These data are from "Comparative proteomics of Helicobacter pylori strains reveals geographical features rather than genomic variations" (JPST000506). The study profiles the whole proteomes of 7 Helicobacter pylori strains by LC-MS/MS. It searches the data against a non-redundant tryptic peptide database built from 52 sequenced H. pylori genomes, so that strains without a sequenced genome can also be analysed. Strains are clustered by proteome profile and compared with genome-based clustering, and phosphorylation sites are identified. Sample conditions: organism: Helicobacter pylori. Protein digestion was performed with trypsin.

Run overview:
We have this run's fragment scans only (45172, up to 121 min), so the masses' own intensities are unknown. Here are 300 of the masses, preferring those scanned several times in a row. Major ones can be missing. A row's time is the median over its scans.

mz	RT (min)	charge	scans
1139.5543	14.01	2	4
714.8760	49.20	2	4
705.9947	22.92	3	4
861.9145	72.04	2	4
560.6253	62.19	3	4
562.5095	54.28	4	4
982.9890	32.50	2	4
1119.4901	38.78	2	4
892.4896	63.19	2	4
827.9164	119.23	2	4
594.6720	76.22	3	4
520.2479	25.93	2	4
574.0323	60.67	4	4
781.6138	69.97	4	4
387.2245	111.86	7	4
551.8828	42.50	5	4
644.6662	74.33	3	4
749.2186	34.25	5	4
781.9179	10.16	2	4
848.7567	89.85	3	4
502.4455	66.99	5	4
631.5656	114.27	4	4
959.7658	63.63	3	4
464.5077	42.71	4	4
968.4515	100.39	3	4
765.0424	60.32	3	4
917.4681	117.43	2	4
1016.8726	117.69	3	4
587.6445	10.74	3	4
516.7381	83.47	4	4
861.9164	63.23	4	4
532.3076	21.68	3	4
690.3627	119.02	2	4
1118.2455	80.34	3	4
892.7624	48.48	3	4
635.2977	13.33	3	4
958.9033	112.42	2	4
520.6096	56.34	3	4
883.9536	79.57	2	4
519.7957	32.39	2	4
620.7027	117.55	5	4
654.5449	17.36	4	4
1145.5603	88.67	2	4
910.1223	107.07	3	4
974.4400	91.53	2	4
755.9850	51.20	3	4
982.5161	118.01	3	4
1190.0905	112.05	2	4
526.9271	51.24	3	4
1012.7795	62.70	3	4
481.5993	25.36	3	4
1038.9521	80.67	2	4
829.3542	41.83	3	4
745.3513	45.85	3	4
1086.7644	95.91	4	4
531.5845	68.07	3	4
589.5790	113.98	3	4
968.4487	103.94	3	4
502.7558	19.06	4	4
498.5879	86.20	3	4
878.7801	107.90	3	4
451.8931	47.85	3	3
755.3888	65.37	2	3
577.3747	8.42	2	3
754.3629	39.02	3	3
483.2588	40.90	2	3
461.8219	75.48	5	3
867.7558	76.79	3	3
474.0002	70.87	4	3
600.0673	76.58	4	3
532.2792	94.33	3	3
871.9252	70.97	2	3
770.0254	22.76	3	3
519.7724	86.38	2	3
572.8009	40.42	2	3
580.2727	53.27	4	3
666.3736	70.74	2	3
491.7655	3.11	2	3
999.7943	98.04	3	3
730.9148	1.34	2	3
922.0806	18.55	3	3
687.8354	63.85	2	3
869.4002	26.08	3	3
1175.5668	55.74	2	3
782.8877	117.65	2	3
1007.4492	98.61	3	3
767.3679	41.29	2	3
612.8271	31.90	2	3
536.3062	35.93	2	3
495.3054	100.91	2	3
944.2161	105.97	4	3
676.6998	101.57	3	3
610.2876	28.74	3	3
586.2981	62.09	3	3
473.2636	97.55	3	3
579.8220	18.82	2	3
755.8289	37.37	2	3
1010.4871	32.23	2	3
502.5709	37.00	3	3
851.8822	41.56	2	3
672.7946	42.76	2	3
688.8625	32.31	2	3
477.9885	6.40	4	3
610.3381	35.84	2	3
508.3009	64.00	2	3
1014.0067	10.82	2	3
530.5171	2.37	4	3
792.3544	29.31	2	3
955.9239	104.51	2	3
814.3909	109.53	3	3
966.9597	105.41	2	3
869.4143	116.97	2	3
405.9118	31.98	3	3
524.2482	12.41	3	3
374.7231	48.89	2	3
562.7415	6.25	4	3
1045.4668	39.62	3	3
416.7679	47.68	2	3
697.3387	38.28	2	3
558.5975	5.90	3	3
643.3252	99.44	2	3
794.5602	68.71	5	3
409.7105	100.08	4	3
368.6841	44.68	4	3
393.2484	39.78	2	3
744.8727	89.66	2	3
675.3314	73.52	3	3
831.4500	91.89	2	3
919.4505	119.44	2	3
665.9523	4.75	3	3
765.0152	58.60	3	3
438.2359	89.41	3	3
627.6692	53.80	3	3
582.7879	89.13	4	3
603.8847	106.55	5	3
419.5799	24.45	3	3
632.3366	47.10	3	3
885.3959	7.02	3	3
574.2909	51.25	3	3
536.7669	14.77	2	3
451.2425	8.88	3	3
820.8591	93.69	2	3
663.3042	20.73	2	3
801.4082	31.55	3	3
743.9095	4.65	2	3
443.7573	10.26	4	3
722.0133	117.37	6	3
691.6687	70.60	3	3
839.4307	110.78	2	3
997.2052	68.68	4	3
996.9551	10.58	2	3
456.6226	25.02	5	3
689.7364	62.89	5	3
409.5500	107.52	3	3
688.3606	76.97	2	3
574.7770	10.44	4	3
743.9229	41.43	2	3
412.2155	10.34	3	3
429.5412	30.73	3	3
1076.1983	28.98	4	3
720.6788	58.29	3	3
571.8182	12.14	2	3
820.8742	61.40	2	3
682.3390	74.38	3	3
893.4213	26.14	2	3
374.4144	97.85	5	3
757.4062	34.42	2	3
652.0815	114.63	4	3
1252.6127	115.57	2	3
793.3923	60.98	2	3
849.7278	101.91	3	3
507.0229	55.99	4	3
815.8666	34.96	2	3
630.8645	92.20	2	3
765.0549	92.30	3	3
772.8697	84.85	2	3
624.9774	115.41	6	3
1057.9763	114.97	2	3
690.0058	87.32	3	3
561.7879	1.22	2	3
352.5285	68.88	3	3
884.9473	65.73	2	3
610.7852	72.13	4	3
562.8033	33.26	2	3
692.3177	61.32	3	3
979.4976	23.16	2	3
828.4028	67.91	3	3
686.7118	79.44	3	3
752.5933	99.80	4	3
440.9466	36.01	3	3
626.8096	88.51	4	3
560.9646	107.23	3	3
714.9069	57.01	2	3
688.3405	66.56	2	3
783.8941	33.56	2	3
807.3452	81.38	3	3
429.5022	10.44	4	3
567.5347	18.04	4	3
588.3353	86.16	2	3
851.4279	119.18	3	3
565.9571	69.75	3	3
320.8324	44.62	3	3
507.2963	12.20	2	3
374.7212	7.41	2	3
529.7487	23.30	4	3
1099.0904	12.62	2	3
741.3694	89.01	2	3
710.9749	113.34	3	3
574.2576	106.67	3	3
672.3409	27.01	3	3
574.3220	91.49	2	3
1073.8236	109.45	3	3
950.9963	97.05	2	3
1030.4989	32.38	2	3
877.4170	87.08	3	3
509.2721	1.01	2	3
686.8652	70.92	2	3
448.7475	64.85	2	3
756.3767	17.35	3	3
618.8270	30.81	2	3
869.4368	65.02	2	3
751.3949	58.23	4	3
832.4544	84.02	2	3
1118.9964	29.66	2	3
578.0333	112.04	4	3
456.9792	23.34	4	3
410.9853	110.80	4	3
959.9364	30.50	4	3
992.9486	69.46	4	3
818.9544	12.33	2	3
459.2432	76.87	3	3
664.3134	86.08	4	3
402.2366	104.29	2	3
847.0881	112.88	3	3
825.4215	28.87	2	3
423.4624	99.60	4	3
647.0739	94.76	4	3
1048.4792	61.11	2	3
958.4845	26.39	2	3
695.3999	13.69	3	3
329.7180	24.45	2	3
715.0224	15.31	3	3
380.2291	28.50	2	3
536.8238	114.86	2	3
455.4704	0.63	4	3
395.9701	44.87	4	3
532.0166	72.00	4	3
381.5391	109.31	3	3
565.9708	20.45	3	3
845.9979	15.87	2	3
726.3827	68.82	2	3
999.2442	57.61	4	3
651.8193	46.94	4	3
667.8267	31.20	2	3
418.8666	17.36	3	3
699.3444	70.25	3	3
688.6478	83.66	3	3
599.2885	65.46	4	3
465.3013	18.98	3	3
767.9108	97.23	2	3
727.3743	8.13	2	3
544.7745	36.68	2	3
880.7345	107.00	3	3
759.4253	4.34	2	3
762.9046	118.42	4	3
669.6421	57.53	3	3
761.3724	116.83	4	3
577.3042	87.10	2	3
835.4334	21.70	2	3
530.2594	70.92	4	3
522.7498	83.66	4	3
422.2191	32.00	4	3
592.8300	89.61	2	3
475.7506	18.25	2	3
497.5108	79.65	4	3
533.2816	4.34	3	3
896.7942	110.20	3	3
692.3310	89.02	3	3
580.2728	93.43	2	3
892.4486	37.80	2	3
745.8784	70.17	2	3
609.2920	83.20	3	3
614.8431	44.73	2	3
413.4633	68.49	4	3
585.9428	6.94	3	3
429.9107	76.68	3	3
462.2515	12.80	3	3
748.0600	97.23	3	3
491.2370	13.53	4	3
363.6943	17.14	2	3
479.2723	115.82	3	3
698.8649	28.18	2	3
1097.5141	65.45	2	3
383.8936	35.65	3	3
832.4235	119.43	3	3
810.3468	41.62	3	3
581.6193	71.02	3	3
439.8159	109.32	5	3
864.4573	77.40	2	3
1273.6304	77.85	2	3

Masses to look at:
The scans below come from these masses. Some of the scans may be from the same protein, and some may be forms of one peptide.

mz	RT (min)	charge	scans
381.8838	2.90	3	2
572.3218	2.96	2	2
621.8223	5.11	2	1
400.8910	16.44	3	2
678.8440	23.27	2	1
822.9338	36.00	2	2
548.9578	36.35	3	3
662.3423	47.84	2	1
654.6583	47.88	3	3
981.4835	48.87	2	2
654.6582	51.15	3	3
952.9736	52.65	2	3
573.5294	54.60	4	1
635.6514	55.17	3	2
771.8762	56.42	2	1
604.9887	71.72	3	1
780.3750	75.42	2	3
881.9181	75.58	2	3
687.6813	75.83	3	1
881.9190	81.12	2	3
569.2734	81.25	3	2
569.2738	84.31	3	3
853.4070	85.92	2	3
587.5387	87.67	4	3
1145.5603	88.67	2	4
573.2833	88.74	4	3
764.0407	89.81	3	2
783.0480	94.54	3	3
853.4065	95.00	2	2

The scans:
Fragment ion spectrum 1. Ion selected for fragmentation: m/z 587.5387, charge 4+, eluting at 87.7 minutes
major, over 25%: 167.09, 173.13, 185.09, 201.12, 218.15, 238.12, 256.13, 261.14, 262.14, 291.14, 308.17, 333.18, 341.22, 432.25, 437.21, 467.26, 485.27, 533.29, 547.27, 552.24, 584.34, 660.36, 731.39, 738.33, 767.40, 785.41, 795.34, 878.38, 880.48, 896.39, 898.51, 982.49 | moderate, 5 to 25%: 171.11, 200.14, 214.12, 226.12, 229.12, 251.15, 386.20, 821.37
Call: (cam)-IHEDWGTTPSAINHALDVADK, very likely; else IH(cam)EDWGTTPSAINHALDVADK, long shot
Too few site-determining ions to place the modification firmly.
Assigned peaks (first sequence):
y_3 2+: 167.09
b_1: 171.11
int PS: 185.09
int LD-CO: 201.12
int LD: 229.12
int PSA-H2O: 238.12
int PSA: 256.13
y_2: 262.14
b_2: 308.17
y_3: 333.18
int SAIN: 386.20
y_4: 432.25
b_3: 437.21
y_5: 547.27
b_4: 552.24
y_6: 660.36
y_7: 731.39
b_5: 738.33
b_6: 795.34
b_7-H2O: 878.38
b_7: 896.39
y_9: 982.49

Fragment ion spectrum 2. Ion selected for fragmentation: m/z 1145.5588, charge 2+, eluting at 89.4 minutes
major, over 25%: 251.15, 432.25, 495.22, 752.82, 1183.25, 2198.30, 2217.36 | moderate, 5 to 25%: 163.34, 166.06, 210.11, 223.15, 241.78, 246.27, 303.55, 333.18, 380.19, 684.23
Relative to scan 1, the neutral mass is about 57.02 Da lighter. Recurring here: scan 1's y_3 and y_4. Moved by the same mass: that scan's b_2 to 251.15, b_3 to 380.19, b_4 to 495.22.
Call: IHEDWGTTPSAINHALDVADK, very likely
Assigned peaks:
a_2: 223.15
b_2: 251.15
y_3: 333.18
b_3: 380.19
y_4: 432.25
b_4: 495.22

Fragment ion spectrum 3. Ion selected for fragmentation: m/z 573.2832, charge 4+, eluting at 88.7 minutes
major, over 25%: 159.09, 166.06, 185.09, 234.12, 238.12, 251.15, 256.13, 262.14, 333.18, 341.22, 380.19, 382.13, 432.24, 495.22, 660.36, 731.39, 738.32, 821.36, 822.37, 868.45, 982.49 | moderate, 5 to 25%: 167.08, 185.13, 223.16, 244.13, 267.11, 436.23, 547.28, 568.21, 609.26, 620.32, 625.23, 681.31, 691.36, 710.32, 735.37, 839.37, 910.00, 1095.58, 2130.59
Same neutral mass as scan 2, at another charge. Recurring here: scan 2's b_2, b_3, b_4, y_3 and y_4.
Call: IHEDWGTTPSAINHALDVADK, near certain
Assigned peaks:
W immonium: 159.09
int PS-H2O: 167.08
int PS: 185.09
int AI: 185.13
a_2: 223.16
int PSA-H2O: 238.12
y_2-H2O: 244.13
b_2: 251.15
int PSA: 256.13
y_2: 262.14
int HE: 267.11
y_3: 333.18
b_3: 380.19
int HED: 382.13
y_4: 432.24
int AINH: 436.23
b_4: 495.22
y_5: 547.28
int HEDW: 568.21
int PSAINH: 620.32
y_6: 660.36
b_5: 681.31
y_7: 731.39
b_6: 738.32
b_7-H2O: 821.36
b_7: 839.37
y_8: 868.45
y_9: 982.49
y_10: 1095.58

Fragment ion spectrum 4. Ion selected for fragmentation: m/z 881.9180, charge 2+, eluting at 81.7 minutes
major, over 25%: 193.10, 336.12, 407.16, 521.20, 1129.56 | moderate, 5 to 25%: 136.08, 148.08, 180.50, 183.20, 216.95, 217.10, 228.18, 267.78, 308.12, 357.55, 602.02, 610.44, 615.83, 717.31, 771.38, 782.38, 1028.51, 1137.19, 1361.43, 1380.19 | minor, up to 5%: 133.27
Call: (cam)-YDANITFVSQAAYDK, toss-up
Assigned peaks:
Y immonium: 136.08
a_1: 193.10
a_2: 308.12
b_2: 336.12
b_3: 407.16
b_4: 521.20
b_6-H2O: 717.31
y_7: 782.38
y_9: 1028.51
y_10: 1129.56

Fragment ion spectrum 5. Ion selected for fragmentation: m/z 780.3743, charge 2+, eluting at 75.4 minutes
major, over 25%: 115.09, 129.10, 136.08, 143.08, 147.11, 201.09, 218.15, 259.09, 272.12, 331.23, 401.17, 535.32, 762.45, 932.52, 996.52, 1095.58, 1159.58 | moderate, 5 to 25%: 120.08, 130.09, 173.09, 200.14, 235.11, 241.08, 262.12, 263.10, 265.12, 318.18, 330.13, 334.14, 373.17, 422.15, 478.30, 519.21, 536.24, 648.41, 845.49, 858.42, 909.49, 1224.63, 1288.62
Call: AAEEYSM(ox)NLGFLAK, near certain
Assigned peaks:
a_2: 115.09
F immonium: 120.08
y_1-H2O: 129.10
y_1-NH3: 130.09
Y immonium: 136.08
b_2: 143.08
y_1: 147.11
int AE-CO: 173.09
y_2-H2O: 200.14
int AE: 201.09
y_2: 218.15
int EE-H2O: 241.08
int EE: 259.09
b_3: 272.12
int LGF: 318.18
int AEE: 330.13
y_3: 331.23
a_4: 373.17
b_4: 401.17
int EEY: 422.15
y_4: 478.30
y_5: 535.32
y_6: 648.41
y_7: 762.45
y_8-CH4SO: 845.49
y_8: 909.49
y_9-CH4SO: 932.52
y_9: 996.52
y_10-CH4SO: 1095.58
y_10: 1159.58
y_11-CH4SO: 1224.63
y_11: 1288.62

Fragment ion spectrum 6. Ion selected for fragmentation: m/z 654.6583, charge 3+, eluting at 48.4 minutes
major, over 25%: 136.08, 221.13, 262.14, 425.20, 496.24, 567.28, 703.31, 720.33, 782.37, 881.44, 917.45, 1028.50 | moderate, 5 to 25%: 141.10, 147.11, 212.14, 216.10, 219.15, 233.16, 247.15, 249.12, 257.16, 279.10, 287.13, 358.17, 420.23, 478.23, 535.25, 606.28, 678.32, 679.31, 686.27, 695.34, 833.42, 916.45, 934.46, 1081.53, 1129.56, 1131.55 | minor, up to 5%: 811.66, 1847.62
Call: (cam)-AKYDANITFVSQAAYDK, toss-up; else AK(cam)YDANITFVSQAAYDK, long shot
Too few site-determining ions to place the modification firmly.
Assigned peaks (first sequence):
Y immonium: 136.08
y_1: 147.11
int SQ: 216.10
int FV-CO: 219.15
int TF-CO: 221.13
int FV: 247.15
int TF: 249.12
b_2: 257.16
y_2: 262.14
int YD: 279.10
int SQA: 287.13
int SQAA: 358.17
b_3: 420.23
y_3: 425.20
y_4-H2O: 478.23
y_4: 496.24
b_4: 535.25
y_5: 567.28
b_5: 606.28
y_6: 695.34
b_6-NH3: 703.31
b_6: 720.33
y_7: 782.37
b_7: 833.42
y_8: 881.44
b_8-H2O: 916.45
y_16 2+: 917.45
b_8: 934.46
y_9: 1028.50
b_9: 1081.53
y_10: 1129.56

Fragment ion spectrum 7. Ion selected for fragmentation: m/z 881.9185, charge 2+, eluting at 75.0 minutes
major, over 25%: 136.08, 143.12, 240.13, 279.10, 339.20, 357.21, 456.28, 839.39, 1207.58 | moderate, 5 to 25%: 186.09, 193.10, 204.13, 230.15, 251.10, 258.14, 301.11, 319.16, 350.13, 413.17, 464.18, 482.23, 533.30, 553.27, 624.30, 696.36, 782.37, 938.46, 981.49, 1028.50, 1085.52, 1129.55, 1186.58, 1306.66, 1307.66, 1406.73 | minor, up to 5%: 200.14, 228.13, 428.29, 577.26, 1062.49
Call: YDANITFVSQAAYDK(cam), toss-up; else YDANITFVSQAAYD(cam)K, long shot
Too few site-determining ions to place the modification firmly.
Assigned peaks (first sequence):
Y immonium: 136.08
y_1: 204.13
a_2: 251.10
b_2: 279.10
int DAN: 301.11
y_2: 319.16
b_3: 350.13
b_4: 464.18
y_3: 482.23
y_4: 553.27
b_5: 577.26
y_5: 624.30
y_7: 839.39
y_8: 938.46
y_9: 1085.52
y_10: 1186.58

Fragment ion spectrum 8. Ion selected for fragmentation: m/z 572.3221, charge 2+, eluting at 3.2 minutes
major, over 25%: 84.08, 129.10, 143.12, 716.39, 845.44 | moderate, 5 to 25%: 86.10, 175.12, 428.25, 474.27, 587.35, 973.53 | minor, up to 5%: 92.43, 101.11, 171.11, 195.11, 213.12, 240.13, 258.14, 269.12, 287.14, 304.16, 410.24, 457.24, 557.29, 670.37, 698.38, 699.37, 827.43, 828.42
Call: GIKEELGLER, near certain
Assigned peaks:
K-NH3 immonium: 84.08
L/I immonium: 86.10
K immonium: 101.11
a_2: 143.12
b_2: 171.11
y_1: 175.12
int KE-H2O: 240.13
int KE: 258.14
y_2-NH3: 287.14
y_2: 304.16
b_4-H2O: 410.24
b_4: 428.25
y_4-NH3: 457.24
y_4: 474.27
b_5: 557.29
y_5: 587.35
b_6: 670.37
y_6-H2O: 698.38
y_6-NH3: 699.37
y_6: 716.39
y_7-H2O: 827.43
y_7: 845.44
y_8: 973.53

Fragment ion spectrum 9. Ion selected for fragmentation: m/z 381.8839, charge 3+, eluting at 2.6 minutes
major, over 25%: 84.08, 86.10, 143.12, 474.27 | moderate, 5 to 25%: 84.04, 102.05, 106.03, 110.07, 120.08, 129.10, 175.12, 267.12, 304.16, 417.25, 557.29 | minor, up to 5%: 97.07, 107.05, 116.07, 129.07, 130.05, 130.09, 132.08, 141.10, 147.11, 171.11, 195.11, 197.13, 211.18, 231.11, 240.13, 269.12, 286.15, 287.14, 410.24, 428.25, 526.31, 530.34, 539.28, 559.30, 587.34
The same neutral mass as scan 8, in a different charge state. Recurring here: scan 8's b_2, b_4, b_5, y_1, y_2 and y_4.
Call: GIKEELGLER, near certain
Assigned peaks:
E-H2O immonium: 84.04
K-NH3 immonium: 84.08
L/I immonium: 86.10
E immonium: 102.05
b_3-H2O 2+: 141.10
a_2: 143.12
b_2: 171.11
y_1: 175.12
y_2-H2O: 286.15
y_2-NH3: 287.14
y_2: 304.16
b_4-H2O: 410.24
y_3: 417.25
b_4: 428.25
y_4: 474.27
b_5-H2O: 539.28
b_5: 557.29

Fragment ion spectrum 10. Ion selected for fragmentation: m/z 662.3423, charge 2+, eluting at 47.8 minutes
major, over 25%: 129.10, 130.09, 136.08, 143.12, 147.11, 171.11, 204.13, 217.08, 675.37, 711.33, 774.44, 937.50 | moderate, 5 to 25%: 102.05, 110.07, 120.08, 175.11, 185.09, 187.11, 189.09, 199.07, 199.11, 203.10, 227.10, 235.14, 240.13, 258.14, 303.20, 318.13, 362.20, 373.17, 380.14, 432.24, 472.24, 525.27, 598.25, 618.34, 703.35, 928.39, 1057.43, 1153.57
Call: GISEYVGSVEVGK, near certain
Assigned peaks:
E immonium: 102.05
y_1-H2O: 129.10
y_1-NH3: 130.09
Y immonium: 136.08
a_2: 143.12
y_1: 147.11
b_2: 171.11
y_2-NH3: 187.11
int SE-CO: 189.09
int SE-H2O: 199.07
y_2: 204.13
int SE: 217.08
b_3-H2O: 240.13
b_3: 258.14
y_3: 303.20
int GSVE: 373.17
int SEY: 380.14
y_4: 432.24
y_6: 618.34
y_7: 675.37
y_8: 774.44
y_9: 937.50
y_11: 1153.57

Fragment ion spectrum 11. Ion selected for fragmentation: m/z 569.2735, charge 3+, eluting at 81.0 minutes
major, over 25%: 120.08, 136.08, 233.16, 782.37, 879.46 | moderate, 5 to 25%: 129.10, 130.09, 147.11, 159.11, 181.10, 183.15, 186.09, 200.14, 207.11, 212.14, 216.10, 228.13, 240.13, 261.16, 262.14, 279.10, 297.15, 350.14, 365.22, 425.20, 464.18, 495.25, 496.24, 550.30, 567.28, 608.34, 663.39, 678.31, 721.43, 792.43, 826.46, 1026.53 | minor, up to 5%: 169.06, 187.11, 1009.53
Call: YDANITFVSQAAYDK, near certain
Assigned peaks:
F immonium: 120.08
y_1-H2O: 129.10
y_1-NH3: 130.09
Y immonium: 136.08
y_1: 147.11
int VS-CO: 159.11
int AN: 186.09
int VS: 187.11
int NI-CO: 200.14
int SQ: 216.10
int NI: 228.13
y_2: 262.14
b_2: 279.10
b_3: 350.14
y_3: 425.20
b_4: 464.18
y_4: 496.24
y_5: 567.28
b_6: 678.31
y_7: 782.37

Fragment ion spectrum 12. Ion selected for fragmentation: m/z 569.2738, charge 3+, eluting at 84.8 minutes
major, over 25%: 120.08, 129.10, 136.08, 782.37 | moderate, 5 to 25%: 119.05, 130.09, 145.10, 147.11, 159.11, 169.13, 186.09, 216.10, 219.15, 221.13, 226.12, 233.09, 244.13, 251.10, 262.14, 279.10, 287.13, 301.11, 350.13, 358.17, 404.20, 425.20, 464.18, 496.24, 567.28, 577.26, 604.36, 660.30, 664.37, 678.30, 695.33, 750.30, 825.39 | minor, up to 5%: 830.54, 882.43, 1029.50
Same precursor as scan 11, but 4 min later. Recurring here: scan 11's b_4, b_6, y_1, y_2, y_3, y_4, y_5 and y_7.
Call: YDANITFVSQAAYDK, near certain
Assigned peaks:
F immonium: 120.08
y_1-H2O: 129.10
y_1-NH3: 130.09
Y immonium: 136.08
y_1: 147.11
int AN: 186.09
int SQ: 216.10
y_2-H2O: 244.13
a_2: 251.10
y_2: 262.14
b_2: 279.10
int SQA: 287.13
int DAN: 301.11
b_3: 350.13
int SQAA: 358.17
y_3: 425.20
b_4: 464.18
y_4: 496.24
y_5: 567.28
b_5: 577.26
b_6-H2O: 660.30
b_6: 678.30
y_6: 695.33
y_7: 782.37
b_7: 825.39

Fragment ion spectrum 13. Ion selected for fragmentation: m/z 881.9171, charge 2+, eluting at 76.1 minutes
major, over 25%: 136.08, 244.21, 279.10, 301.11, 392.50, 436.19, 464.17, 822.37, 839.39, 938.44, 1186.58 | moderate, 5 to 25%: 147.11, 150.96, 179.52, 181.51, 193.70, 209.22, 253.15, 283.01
Call: YDANITFVSQAAYD(cam)K, long shot
Assigned peaks:
Y immonium: 136.08
y_1: 147.11
b_2: 279.10
int DAN: 301.11
b_4: 464.17
y_7-NH3: 822.37
y_7: 839.39
y_8: 938.44
y_10: 1186.58

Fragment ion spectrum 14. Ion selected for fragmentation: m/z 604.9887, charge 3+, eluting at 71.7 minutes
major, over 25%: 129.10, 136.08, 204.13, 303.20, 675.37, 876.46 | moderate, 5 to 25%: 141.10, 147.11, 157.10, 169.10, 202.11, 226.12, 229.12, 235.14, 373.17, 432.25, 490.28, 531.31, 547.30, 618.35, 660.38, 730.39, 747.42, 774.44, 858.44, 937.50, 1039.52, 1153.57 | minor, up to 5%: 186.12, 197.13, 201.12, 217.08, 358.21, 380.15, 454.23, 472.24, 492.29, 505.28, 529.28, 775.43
Compared with scan 10, the neutral mass is about 489.27 Da heavier. Recurring here: that scan's y_2, y_3, y_4, y_6, y_7, y_8, y_9 and y_11. Shifted by that mass: scan 10's b_2 to 660.38 (b_7 here), b_3 to 747.42 (b_8 here).
Call: PAIAHGISEYVGSVEVGK, near certain
Assigned peaks:
y_1-H2O: 129.10
Y immonium: 136.08
a_2: 141.10
y_1: 147.11
int VG: 157.10
b_2: 169.10
y_2-H2O: 186.12
int IS: 201.12
y_2: 204.13
int SE: 217.08
int VE: 229.12
y_3: 303.20
int GSVE: 373.17
int SEY: 380.15
y_4: 432.25
b_5: 490.28
b_6-H2O: 529.28
y_5: 531.31
b_6: 547.30
y_6: 618.35
b_7: 660.38
y_7: 675.37
b_8: 747.42
y_8: 774.44
b_9: 876.46
y_9: 937.50
b_10: 1039.52
y_11: 1153.57

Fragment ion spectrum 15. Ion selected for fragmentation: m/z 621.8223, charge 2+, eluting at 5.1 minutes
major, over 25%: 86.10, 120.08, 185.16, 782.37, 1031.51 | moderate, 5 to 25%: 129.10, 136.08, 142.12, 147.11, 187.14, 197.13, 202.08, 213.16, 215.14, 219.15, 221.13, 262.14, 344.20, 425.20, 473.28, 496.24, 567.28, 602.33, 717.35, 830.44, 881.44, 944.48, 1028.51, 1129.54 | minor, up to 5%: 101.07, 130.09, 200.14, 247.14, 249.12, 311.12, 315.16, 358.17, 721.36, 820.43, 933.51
Against scan 11, the neutral mass is about 463.17 Da lighter. Shared peaks include that scan's y_1, y_2, y_3, y_4, y_5 and y_7. Shifted by that mass: that scan's b_6 to 215.14 (b_2 here).
Call: ITFVSQAAYDK, near certain
Assigned peaks:
L/I immonium: 86.10
Q immonium: 101.07
F immonium: 120.08
y_1-H2O: 129.10
y_1-NH3: 130.09
Y immonium: 136.08
y_1: 147.11
a_2: 187.14
b_2-H2O: 197.13
b_2: 215.14
int FV-CO: 219.15
int TF-CO: 221.13
int FV: 247.14
int TF: 249.12
y_2: 262.14
int VSQ: 315.16
b_3-H2O: 344.20
int SQAA: 358.17
y_3: 425.20
y_4: 496.24
y_5: 567.28
y_7: 782.37
y_8: 881.44
y_9: 1028.51
y_10: 1129.54

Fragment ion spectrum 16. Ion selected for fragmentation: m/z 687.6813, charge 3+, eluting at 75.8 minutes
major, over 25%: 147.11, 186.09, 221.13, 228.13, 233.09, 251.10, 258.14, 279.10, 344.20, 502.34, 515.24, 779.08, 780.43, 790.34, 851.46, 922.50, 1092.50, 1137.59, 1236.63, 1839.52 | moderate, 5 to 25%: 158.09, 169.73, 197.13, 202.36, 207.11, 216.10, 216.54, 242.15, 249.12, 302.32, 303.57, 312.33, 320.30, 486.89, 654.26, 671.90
Call: YDANITFVSQAAYDK(cam)GIK, long shot
Assigned peaks:
y_1: 147.11
a_2: 251.10
b_2: 279.10
y_4: 502.34
y_6: 780.43
y_7: 851.46
y_8: 922.50
y_10: 1137.59

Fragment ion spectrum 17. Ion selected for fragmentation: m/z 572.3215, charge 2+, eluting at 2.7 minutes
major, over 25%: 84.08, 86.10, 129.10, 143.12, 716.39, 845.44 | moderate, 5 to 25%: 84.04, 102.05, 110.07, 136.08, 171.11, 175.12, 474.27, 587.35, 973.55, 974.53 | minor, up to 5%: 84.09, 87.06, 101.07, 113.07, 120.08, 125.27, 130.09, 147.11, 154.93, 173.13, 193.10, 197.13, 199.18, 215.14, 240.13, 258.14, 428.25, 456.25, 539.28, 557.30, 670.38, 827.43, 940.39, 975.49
Same precursor as scan 8. Shared peaks include that scan's b_2, b_4, b_6, y_1, y_4, y_5, y_6 and y_7.
Call: GIKEELGLER, near certain
Assigned peaks:
E-H2O immonium: 84.04
K-NH3 immonium: 84.08
L/I immonium: 86.10
E immonium: 102.05
a_2: 143.12
b_2: 171.11
y_1: 175.12
int KE-H2O: 240.13
int KE: 258.14
b_4: 428.25
y_4-H2O: 456.25
y_4: 474.27
b_5-H2O: 539.28
y_5: 587.35
b_6: 670.38
y_6: 716.39
y_7-H2O: 827.43
y_7: 845.44

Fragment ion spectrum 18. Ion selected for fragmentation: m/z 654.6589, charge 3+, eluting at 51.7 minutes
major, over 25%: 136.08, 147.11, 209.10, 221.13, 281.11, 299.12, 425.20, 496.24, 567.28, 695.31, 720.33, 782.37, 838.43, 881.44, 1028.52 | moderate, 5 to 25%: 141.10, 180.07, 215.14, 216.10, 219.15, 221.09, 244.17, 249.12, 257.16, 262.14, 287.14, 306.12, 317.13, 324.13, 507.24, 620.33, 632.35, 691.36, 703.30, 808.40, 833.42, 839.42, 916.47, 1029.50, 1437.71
Compared with scan 12, the neutral mass is about 256.16 Da heavier. Recurring here: scan 12's y_1, y_2, y_3, y_4, y_5 and y_7. Moved by the same mass: scan 12's b_4 to 720.33 (b_6 here).
Call: (cam)-AKYDANITFVSQAAYDK, toss-up; else AK(cam)YDANITFVSQAAYDK, long shot
Too few site-determining ions to place the modification firmly.
Assigned peaks (first sequence):
Y immonium: 136.08
y_1: 147.11
int IT: 215.14
int SQ: 216.10
int TF-CO: 221.13
int TF: 249.12
b_2: 257.16
y_2: 262.14
int SQA: 287.14
y_3: 425.20
y_4: 496.24
y_5: 567.28
b_6-NH3: 703.30
b_6: 720.33
y_7: 782.37
y_8: 881.44

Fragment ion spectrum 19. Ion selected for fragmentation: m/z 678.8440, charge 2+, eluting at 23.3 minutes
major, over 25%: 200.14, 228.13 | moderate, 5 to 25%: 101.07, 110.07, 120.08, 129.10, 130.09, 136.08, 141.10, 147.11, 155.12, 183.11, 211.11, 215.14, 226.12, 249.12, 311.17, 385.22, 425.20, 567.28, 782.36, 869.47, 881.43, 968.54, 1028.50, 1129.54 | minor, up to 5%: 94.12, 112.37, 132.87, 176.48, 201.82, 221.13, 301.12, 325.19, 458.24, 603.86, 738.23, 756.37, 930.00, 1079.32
Relative to scan 15, this peptide measures about 114.04 Da heavier. The peaks in common include scan 15's y_1, y_3, y_5, y_7, y_8, y_9 and y_10.
Call: NITFVSQAAYDK, near certain
Assigned peaks:
Q immonium: 101.07
F immonium: 120.08
y_1-H2O: 129.10
y_1-NH3: 130.09
Y immonium: 136.08
y_1: 147.11
a_2: 200.14
b_2-NH3: 211.11
int IT: 215.14
int TF-CO: 221.13
b_2: 228.13
int TF: 249.12
b_3-H2O: 311.17
y_3: 425.20
b_4-H2O: 458.24
y_5: 567.28
y_7: 782.36
y_8: 881.43
y_9: 1028.50
y_10: 1129.54

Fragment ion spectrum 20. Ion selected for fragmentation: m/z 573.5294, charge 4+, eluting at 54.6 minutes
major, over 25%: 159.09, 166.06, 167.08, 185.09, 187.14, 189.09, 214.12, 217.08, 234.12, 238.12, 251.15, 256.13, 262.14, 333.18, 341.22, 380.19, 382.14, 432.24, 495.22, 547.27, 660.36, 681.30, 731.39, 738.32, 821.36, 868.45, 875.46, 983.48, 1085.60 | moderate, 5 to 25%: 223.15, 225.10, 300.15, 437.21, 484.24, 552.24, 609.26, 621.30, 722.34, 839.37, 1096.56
Against scan 3, this peptide measures about 0.98 Da heavier. Recurring here: that scan's b_7, y_2, y_3, y_4, y_5, y_6, y_7 and y_8. Shifted by that mass: that scan's y_9 to 983.48, y_10 to 1096.56.
Call: IHEDWGTTPSAIN(deam)HALDVADK, near certain
Assigned peaks:
W immonium: 159.09
int PS-H2O: 167.08
int PS: 185.09
a_2: 223.15
int PSA-H2O: 238.12
b_2: 251.15
int PSA: 256.13
y_2: 262.14
int TTP: 300.15
y_3: 333.18
b_3: 380.19
int HED: 382.14
y_4: 432.24
int AIN(deam)H: 437.21
int PSAIN(deam): 484.24
b_4: 495.22
y_5: 547.27
int PSAIN(deam)H: 621.30
y_6: 660.36
b_5: 681.30
y_7: 731.39
b_6: 738.32
b_7-H2O: 821.36
b_7: 839.37
y_8: 868.45
y_9: 983.48
y_10: 1096.56

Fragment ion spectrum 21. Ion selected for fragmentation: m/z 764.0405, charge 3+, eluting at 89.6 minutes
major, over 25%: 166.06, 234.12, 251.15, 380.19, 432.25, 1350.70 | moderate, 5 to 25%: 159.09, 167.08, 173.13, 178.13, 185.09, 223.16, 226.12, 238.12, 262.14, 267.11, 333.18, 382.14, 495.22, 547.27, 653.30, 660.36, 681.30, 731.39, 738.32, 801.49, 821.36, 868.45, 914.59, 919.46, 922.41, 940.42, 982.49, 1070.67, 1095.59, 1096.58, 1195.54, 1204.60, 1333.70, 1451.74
The same neutral mass as scan 2, in a different charge state and at about the same time. Recurring here: that scan's b_2, b_3, b_4, y_3 and y_4.
Call: IHEDWGTTPSAINHALDVADK, near certain
Assigned peaks:
W immonium: 159.09
int PS-H2O: 167.08
int PS: 185.09
a_2: 223.16
b_2: 251.15
y_2: 262.14
int HE: 267.11
y_3: 333.18
b_3: 380.19
int HED: 382.14
y_4: 432.25
b_4: 495.22
y_5: 547.27
a_5: 653.30
y_6: 660.36
b_5: 681.30
y_7: 731.39
b_6: 738.32
b_7-H2O: 821.36
y_8: 868.45
b_8-H2O: 922.41
b_8: 940.42
y_9: 982.49
b_11: 1195.54
y_13: 1350.70
y_14: 1451.74

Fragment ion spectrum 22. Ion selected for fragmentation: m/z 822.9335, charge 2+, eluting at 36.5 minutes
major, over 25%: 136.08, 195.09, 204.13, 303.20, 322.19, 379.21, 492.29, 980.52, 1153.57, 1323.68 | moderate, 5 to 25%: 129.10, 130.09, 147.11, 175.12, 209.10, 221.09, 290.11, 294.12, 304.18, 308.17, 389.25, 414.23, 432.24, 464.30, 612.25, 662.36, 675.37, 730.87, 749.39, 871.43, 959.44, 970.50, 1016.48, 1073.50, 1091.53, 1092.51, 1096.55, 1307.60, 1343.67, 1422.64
Relative to scan 14, the neutral mass is about 168.09 Da lighter. The peaks in common include that scan's y_1, y_2, y_3, y_4, y_7 and y_11. Shifted by that mass: scan 14's b_5 to 322.19 (b_3 here), b_6 to 379.21 (b_4 here), b_7 to 492.29 (b_5 here), b_10 to 871.43 (b_8 here).
Call: IAHGISEYVGSVEVGK, near certain
Assigned peaks:
y_1-H2O: 129.10
y_1-NH3: 130.09
Y immonium: 136.08
y_1: 147.11
int HG: 195.09
y_2: 204.13
int AH: 209.10
y_3: 303.20
b_3-H2O: 304.18
int HGI: 308.17
b_3: 322.19
b_4: 379.21
y_4-H2O: 414.23
y_4: 432.24
a_5: 464.30
b_5: 492.29
y_7: 675.37
y_14 2+: 730.87
b_8: 871.43
b_9: 970.50
b_11-H2O: 1096.55
y_11: 1153.57
y_13: 1323.68

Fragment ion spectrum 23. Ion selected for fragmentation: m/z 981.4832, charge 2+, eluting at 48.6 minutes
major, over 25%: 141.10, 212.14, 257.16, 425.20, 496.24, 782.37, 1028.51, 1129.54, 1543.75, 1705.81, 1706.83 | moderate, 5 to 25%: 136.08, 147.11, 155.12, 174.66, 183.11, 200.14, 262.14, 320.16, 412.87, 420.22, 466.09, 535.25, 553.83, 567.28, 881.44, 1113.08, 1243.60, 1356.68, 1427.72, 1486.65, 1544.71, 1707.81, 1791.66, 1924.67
Compared with scan 12, the neutral mass is about 256.15 Da heavier. Recurring here: that scan's y_1, y_2, y_3, y_4, y_5 and y_7. Shifted by that mass: that scan's b_2 to 535.25 (b_4 here).
Call: (cam)-AKYDANITFVSQAAYDK, likely; else AK(cam)YDANITFVSQAAYDK, long shot
Too few site-determining ions to place the modification firmly.
Assigned peaks (first sequence):
Y immonium: 136.08
y_1: 147.11
b_2: 257.16
y_2: 262.14
b_3: 420.22
y_3: 425.20
y_4: 496.24
b_4: 535.25
y_5: 567.28
y_7: 782.37
y_8: 881.44
y_9: 1028.51
y_10: 1129.54
y_12: 1356.68
y_13: 1427.72
y_15: 1705.81

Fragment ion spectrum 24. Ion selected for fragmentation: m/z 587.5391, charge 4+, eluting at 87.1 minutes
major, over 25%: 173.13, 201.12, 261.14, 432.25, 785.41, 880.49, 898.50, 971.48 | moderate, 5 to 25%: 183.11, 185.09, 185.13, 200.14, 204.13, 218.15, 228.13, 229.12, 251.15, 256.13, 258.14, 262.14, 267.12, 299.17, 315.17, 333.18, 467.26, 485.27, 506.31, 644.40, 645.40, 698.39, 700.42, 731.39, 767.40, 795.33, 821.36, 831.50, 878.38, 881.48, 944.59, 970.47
Call: IHEDWGTTPSAINH(cam)ALDVADK, long shot; else (cam)-IHEDWGTTPSAINHALDVADK, long shot; else IHE(cam)DWGTTPSAINHALDVADK, long shot; else IHED(cam)WGTTPSAINHALDVADK, long shot
Too few site-determining ions to place the modification firmly.
Assigned peaks (first sequence):
b_2: 251.15
y_2: 262.14
y_3-H2O: 315.17
y_3: 333.18
y_4: 432.25
y_7: 731.39
b_7-H2O: 821.36

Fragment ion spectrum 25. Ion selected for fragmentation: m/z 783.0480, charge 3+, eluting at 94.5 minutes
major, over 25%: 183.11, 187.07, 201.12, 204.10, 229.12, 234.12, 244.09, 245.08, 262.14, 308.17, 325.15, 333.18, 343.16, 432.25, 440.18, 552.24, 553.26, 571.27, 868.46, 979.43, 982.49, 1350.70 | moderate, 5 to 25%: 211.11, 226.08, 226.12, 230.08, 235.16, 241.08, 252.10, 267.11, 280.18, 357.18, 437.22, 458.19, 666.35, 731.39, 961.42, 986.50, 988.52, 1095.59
Same neutral mass as scan 1, at another charge, but 7 min later. Shared peaks include scan 1's b_2, b_3, b_4, y_2, y_3, y_4, y_7 and y_9.
Call: (cam)-IHEDWGTTPSAINHALDVADK, toss-up; else IH(cam)EDWGTTPSAINHALDVADK, long shot
Too few site-determining ions to place the modification firmly.
Assigned peaks (first sequence):
y_2: 262.14
a_2: 280.18
b_2: 308.17
y_3: 333.18
int GTTP: 357.18
y_4: 432.25
b_3: 437.22
b_4: 552.24
y_7: 731.39
y_8: 868.46
b_8-H2O: 979.43
y_9: 982.49
y_10: 1095.59
y_13: 1350.70

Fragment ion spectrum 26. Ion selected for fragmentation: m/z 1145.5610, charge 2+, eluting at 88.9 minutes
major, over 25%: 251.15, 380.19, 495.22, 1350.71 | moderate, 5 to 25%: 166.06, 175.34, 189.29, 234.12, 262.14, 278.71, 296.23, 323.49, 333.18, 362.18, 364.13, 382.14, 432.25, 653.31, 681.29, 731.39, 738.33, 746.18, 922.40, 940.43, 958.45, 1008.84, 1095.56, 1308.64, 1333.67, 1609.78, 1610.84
Same neutral mass as scan 3, in a different charge state and at about the same time. The peaks in common include scan 3's b_4, b_5, b_6, y_2, y_3, y_4, y_7 and y_10.
Call: IHEDWGTTPSAINHALDVADK, near certain
Assigned peaks:
b_2: 251.15
y_2: 262.14
y_3: 333.18
b_3-H2O: 362.18
int HED-H2O: 364.13
b_3: 380.19
int HED: 382.14
y_4: 432.25
b_4: 495.22
a_5: 653.31
b_5: 681.29
y_7: 731.39
b_6: 738.33
b_8-H2O: 922.40
b_8: 940.43
y_10: 1095.56
b_12: 1308.64
y_13-NH3: 1333.67
y_13: 1350.71

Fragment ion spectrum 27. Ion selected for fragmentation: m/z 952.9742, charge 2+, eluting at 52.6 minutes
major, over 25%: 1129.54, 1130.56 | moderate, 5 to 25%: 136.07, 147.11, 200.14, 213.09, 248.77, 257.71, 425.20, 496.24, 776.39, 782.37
Compared with scan 12, this peptide measures about 199.13 Da heavier. Recurring here: scan 12's y_1, y_3, y_4 and y_7. Moved by the same mass: scan 12's b_5 to 776.39 (b_7 here).
Call: AKYDANITFVSQAAYDK, very likely
Assigned peaks:
Y immonium: 136.07
y_1: 147.11
b_2: 200.14
y_3: 425.20
y_4: 496.24
b_7: 776.39
y_7: 782.37
y_10: 1129.54

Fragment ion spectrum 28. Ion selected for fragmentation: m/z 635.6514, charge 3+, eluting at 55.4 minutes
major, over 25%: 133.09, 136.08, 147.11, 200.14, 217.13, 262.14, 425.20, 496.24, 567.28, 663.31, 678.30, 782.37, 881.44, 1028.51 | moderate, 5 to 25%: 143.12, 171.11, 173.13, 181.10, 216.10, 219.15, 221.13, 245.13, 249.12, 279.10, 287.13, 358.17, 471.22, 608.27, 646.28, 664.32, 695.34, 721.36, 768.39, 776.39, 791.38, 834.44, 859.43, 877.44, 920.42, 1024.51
Same neutral mass as scan 27, in a different charge state, but 3 min later. Recurring here: scan 27's b_2, b_7, y_1, y_3, y_4 and y_7.
Call: AKYDANITFVSQAAYDK, near certain
Assigned peaks:
Y immonium: 136.08
y_1: 147.11
b_2: 200.14
int SQ: 216.10
int TF-CO: 221.13
int TF: 249.12
y_2: 262.14
int YD: 279.10
int SQA: 287.13
int SQAA: 358.17
y_3: 425.20
y_4: 496.24
y_5: 567.28
b_6-NH3: 646.28
b_6: 663.31
y_6-NH3: 678.30
y_6: 695.34
b_7: 776.39
y_7: 782.37
b_8-H2O: 859.43
b_8: 877.44
y_8: 881.44
b_9: 1024.51
y_9: 1028.51

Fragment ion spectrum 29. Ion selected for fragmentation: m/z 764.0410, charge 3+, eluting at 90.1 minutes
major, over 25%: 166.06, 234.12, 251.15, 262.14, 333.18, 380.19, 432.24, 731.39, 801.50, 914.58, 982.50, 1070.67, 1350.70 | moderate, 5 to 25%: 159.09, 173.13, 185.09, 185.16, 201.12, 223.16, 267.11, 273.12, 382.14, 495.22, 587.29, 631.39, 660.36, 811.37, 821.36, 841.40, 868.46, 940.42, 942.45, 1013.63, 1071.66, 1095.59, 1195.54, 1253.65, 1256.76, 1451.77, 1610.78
Same precursor as scan 21. Recurring here: that scan's y_3, y_4, y_6, y_7, y_8, y_9, y_13 and y_14.
Call: IHEDWGTTPSAINHALDVADK, near certain
Assigned peaks:
W immonium: 159.09
int PS: 185.09
a_2: 223.16
b_2: 251.15
y_2: 262.14
int HE: 267.11
y_3: 333.18
b_3: 380.19
int HED: 382.14
y_4: 432.24
b_4: 495.22
y_6: 660.36
y_7: 731.39
b_7-H2O: 821.36
y_8: 868.46
b_8: 940.42
y_9: 982.50
y_10: 1095.59
b_11: 1195.54
y_12: 1253.65
y_13: 1350.70
y_14: 1451.77

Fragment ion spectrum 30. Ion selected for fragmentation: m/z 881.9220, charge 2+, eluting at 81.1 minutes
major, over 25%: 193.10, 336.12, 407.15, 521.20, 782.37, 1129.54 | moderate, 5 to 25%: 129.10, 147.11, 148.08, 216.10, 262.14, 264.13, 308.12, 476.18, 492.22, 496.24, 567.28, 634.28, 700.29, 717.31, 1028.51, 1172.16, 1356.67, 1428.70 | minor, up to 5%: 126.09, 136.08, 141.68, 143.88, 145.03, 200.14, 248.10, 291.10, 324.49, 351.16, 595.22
Relative to scan 12, this peptide measures about 57.03 Da heavier. Shared peaks include scan 12's y_1, y_2, y_4, y_5 and y_7. Shifted by that mass: scan 12's b_2 to 336.12, b_3 to 407.15, b_4 to 521.20, b_5 to 634.28.
Call: (cam)-YDANITFVSQAAYDK, likely
Assigned peaks:
y_1-H2O: 129.10
Y immonium: 136.08
y_1: 147.11
a_1: 193.10
int SQ: 216.10
y_2: 262.14
a_2: 308.12
b_2: 336.12
b_3: 407.15
y_4: 496.24
b_4: 521.20
y_5: 567.28
b_5: 634.28
b_6-H2O: 717.31
y_7: 782.37
y_9: 1028.51
y_10: 1129.54
y_12: 1356.67

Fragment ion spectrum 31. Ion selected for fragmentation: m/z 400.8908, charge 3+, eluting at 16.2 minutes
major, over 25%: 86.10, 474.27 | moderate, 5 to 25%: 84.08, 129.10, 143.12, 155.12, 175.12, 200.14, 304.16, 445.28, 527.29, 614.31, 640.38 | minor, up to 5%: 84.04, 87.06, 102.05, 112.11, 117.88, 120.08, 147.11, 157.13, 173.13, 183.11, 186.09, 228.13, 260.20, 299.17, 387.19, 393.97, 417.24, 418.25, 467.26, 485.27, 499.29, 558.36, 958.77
Against scan 9, the neutral mass is about 57.02 Da heavier. Shared peaks include scan 9's y_1, y_2, y_3 and y_4. Shifted by that mass: that scan's b_2 to 228.13, b_4 to 485.27, b_5 to 614.31.
Call: (cam)-GIKEELGLER, likely
Assigned peaks:
E-H2O immonium: 84.04
K-NH3 immonium: 84.08
L/I immonium: 86.10
a_1: 87.06
E immonium: 102.05
y_1: 175.12
a_2: 200.14
b_2: 228.13
y_2: 304.16
int KEE: 387.19
y_3: 417.24
b_4-H2O: 467.26
y_4: 474.27
b_4: 485.27
b_5: 614.31

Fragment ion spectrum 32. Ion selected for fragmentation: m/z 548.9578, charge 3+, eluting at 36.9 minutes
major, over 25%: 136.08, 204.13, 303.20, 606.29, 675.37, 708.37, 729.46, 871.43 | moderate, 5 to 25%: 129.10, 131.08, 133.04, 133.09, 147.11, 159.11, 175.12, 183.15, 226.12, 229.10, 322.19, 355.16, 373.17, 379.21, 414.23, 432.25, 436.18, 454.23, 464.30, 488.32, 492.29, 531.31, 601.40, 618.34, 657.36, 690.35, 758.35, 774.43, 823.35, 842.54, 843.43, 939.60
The same neutral mass as scan 22, in a different charge state and at about the same time. The peaks in common include scan 22's b_4, b_5, b_8, y_1, y_2, y_3, y_4 and y_7.
Call: IAHGISEYVGSVEVGK, near certain
Assigned peaks:
y_1-H2O: 129.10
Y immonium: 136.08
y_1: 147.11
y_2: 204.13
y_3: 303.20
b_3: 322.19
int GSVE: 373.17
b_4: 379.21
y_4-H2O: 414.23
y_4: 432.25
a_5: 464.30
b_5: 492.29
y_5: 531.31
y_6: 618.34
y_7-H2O: 657.36
y_7: 675.37
b_7-H2O: 690.35
b_7: 708.37
y_8: 774.43
a_8: 843.43
b_8: 871.43

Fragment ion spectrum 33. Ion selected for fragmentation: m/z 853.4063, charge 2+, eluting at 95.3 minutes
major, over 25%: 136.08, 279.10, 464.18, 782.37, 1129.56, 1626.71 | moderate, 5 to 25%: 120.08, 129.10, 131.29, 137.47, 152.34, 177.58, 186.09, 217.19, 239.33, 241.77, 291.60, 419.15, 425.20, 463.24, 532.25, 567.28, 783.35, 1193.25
The same neutral mass as scan 11, at another charge, but 14 min later. The peaks in common include scan 11's b_2, b_4, y_3, y_5 and y_7.
Call: YDANITFVSQAAYDK, very likely
Assigned peaks:
F immonium: 120.08
y_1-H2O: 129.10
Y immonium: 136.08
int AN: 186.09
b_2: 279.10
y_3: 425.20
b_4: 464.18
y_5: 567.28
y_7: 782.37
y_10: 1129.56

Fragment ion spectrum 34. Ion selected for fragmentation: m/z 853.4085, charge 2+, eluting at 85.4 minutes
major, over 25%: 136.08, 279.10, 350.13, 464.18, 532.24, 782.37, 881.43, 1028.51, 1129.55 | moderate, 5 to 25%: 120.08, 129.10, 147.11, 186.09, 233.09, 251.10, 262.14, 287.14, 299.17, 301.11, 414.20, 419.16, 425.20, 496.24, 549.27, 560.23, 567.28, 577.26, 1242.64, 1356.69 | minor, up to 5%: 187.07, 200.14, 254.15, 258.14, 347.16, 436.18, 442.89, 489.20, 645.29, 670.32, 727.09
Same neutral mass as scan 12, at another charge. Recurring here: scan 12's b_4, b_5, y_1, y_2, y_3, y_4, y_5 and y_7.
Call: YDANITFVSQAAYDK, near certain
Assigned peaks:
F immonium: 120.08
y_1-H2O: 129.10
Y immonium: 136.08
y_1: 147.11
int AN: 186.09
int DA: 187.07
a_2: 251.10
y_2: 262.14
b_2: 279.10
int SQA: 287.14
int ANI: 299.17
int DAN: 301.11
b_3: 350.13
int DANI: 414.20
y_3: 425.20
a_4: 436.18
b_4: 464.18
y_4: 496.24
y_5-H2O: 549.27
b_5-NH3: 560.23
y_5: 567.28
b_5: 577.26
y_12-NH3 2+: 670.32
y_7: 782.37
y_8: 881.43
y_9: 1028.51
y_10: 1129.55
y_11: 1242.64
y_12: 1356.69

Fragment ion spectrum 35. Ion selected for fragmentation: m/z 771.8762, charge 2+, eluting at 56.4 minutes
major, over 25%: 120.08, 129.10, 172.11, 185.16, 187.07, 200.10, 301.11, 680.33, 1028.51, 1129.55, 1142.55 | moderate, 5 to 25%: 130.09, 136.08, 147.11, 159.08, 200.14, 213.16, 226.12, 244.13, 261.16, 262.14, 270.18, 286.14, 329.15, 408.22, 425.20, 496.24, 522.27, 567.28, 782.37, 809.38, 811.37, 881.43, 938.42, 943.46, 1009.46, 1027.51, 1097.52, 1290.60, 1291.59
Relative to scan 33, the neutral mass is about 163.06 Da lighter. Shared peaks include scan 33's y_3, y_5, y_7 and y_10. Shifted by that mass: that scan's b_4 to 301.11 (b_3 here).
Call: DANITFVSQAAYDK, near certain
Assigned peaks:
F immonium: 120.08
y_1-H2O: 129.10
y_1-NH3: 130.09
Y immonium: 136.08
y_1: 147.11
a_2: 159.08
int QA-CO: 172.11
b_2: 187.07
int QA: 200.10
y_2-H2O: 244.13
y_2: 262.14
b_3: 301.11
y_3: 425.20
y_4: 496.24
y_5: 567.28
y_7: 782.37
y_8: 881.43
y_9: 1028.51
y_10: 1129.55

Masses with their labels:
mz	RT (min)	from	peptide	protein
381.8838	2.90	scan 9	GIKEELGLER	ureB
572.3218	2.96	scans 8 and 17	GIKEELGLER	ureB
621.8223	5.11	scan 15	ITFVSQAAYDK	ureB
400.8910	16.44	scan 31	(cam)-GIKEELGLER (uncertain)	ureB, if the peptide is right
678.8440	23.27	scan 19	NITFVSQAAYDK	ureB
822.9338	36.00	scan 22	IAHGISEYVGSVEVGK	ureB
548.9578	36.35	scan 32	IAHGISEYVGSVEVGK	ureB
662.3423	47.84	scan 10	GISEYVGSVEVGK	ureB
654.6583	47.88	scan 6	(cam)-AKYDANITFVSQAAYDK (uncertain)	ureB, if the peptide is right
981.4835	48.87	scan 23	(cam)-AKYDANITFVSQAAYDK (uncertain)	ureB, if the peptide is right
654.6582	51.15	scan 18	(cam)-AKYDANITFVSQAAYDK (uncertain)	ureB, if the peptide is right
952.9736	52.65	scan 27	AKYDANITFVSQAAYDK	ureB
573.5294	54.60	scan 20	IHEDWGTTPSAIN(deam)HALDVADK	ureB
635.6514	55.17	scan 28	AKYDANITFVSQAAYDK	ureB
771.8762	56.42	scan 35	DANITFVSQAAYDK	ureB
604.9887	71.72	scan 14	PAIAHGISEYVGSVEVGK	ureB
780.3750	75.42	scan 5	AAEEYSM(ox)NLGFLAK	ureB
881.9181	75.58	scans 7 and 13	YDANITFVSQAAYDK(cam) (uncertain)	ureB, if the peptide is right
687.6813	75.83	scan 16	YDANITFVSQAAYDK(cam)GIK (only a guess)	ureB, if the peptide is right
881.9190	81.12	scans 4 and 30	(cam)-YDANITFVSQAAYDK (uncertain)	ureB, if the peptide is right
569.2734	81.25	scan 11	YDANITFVSQAAYDK	ureB
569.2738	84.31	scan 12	YDANITFVSQAAYDK	ureB
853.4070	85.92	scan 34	YDANITFVSQAAYDK	ureB
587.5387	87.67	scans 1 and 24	(cam)-IHEDWGTTPSAINHALDVADK (site uncertain)	ureB
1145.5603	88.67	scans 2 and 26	IHEDWGTTPSAINHALDVADK	ureB
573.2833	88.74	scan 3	IHEDWGTTPSAINHALDVADK	ureB
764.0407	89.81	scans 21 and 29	IHEDWGTTPSAINHALDVADK	ureB
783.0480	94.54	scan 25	(cam)-IHEDWGTTPSAINHALDVADK (uncertain)	ureB, if the peptide is right
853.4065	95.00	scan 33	YDANITFVSQAAYDK	ureB

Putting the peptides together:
- Scans 1, 2, 3, 5, 8, 9, 10, 11, 12, 14, 15, 17, 19, 20, 21, 22, 26, 27, 28, 29, 32, 33, 34 and 35: 11 peptides of Urease subunit beta (ureB, P69996). These scans cover residues 185-198, 220-240, 413-430 and 485-511 of its 569 residues. Scans 4, 6, 7, 13, 16, 18, 23, 24, 25, 30 and 31 may belong here too.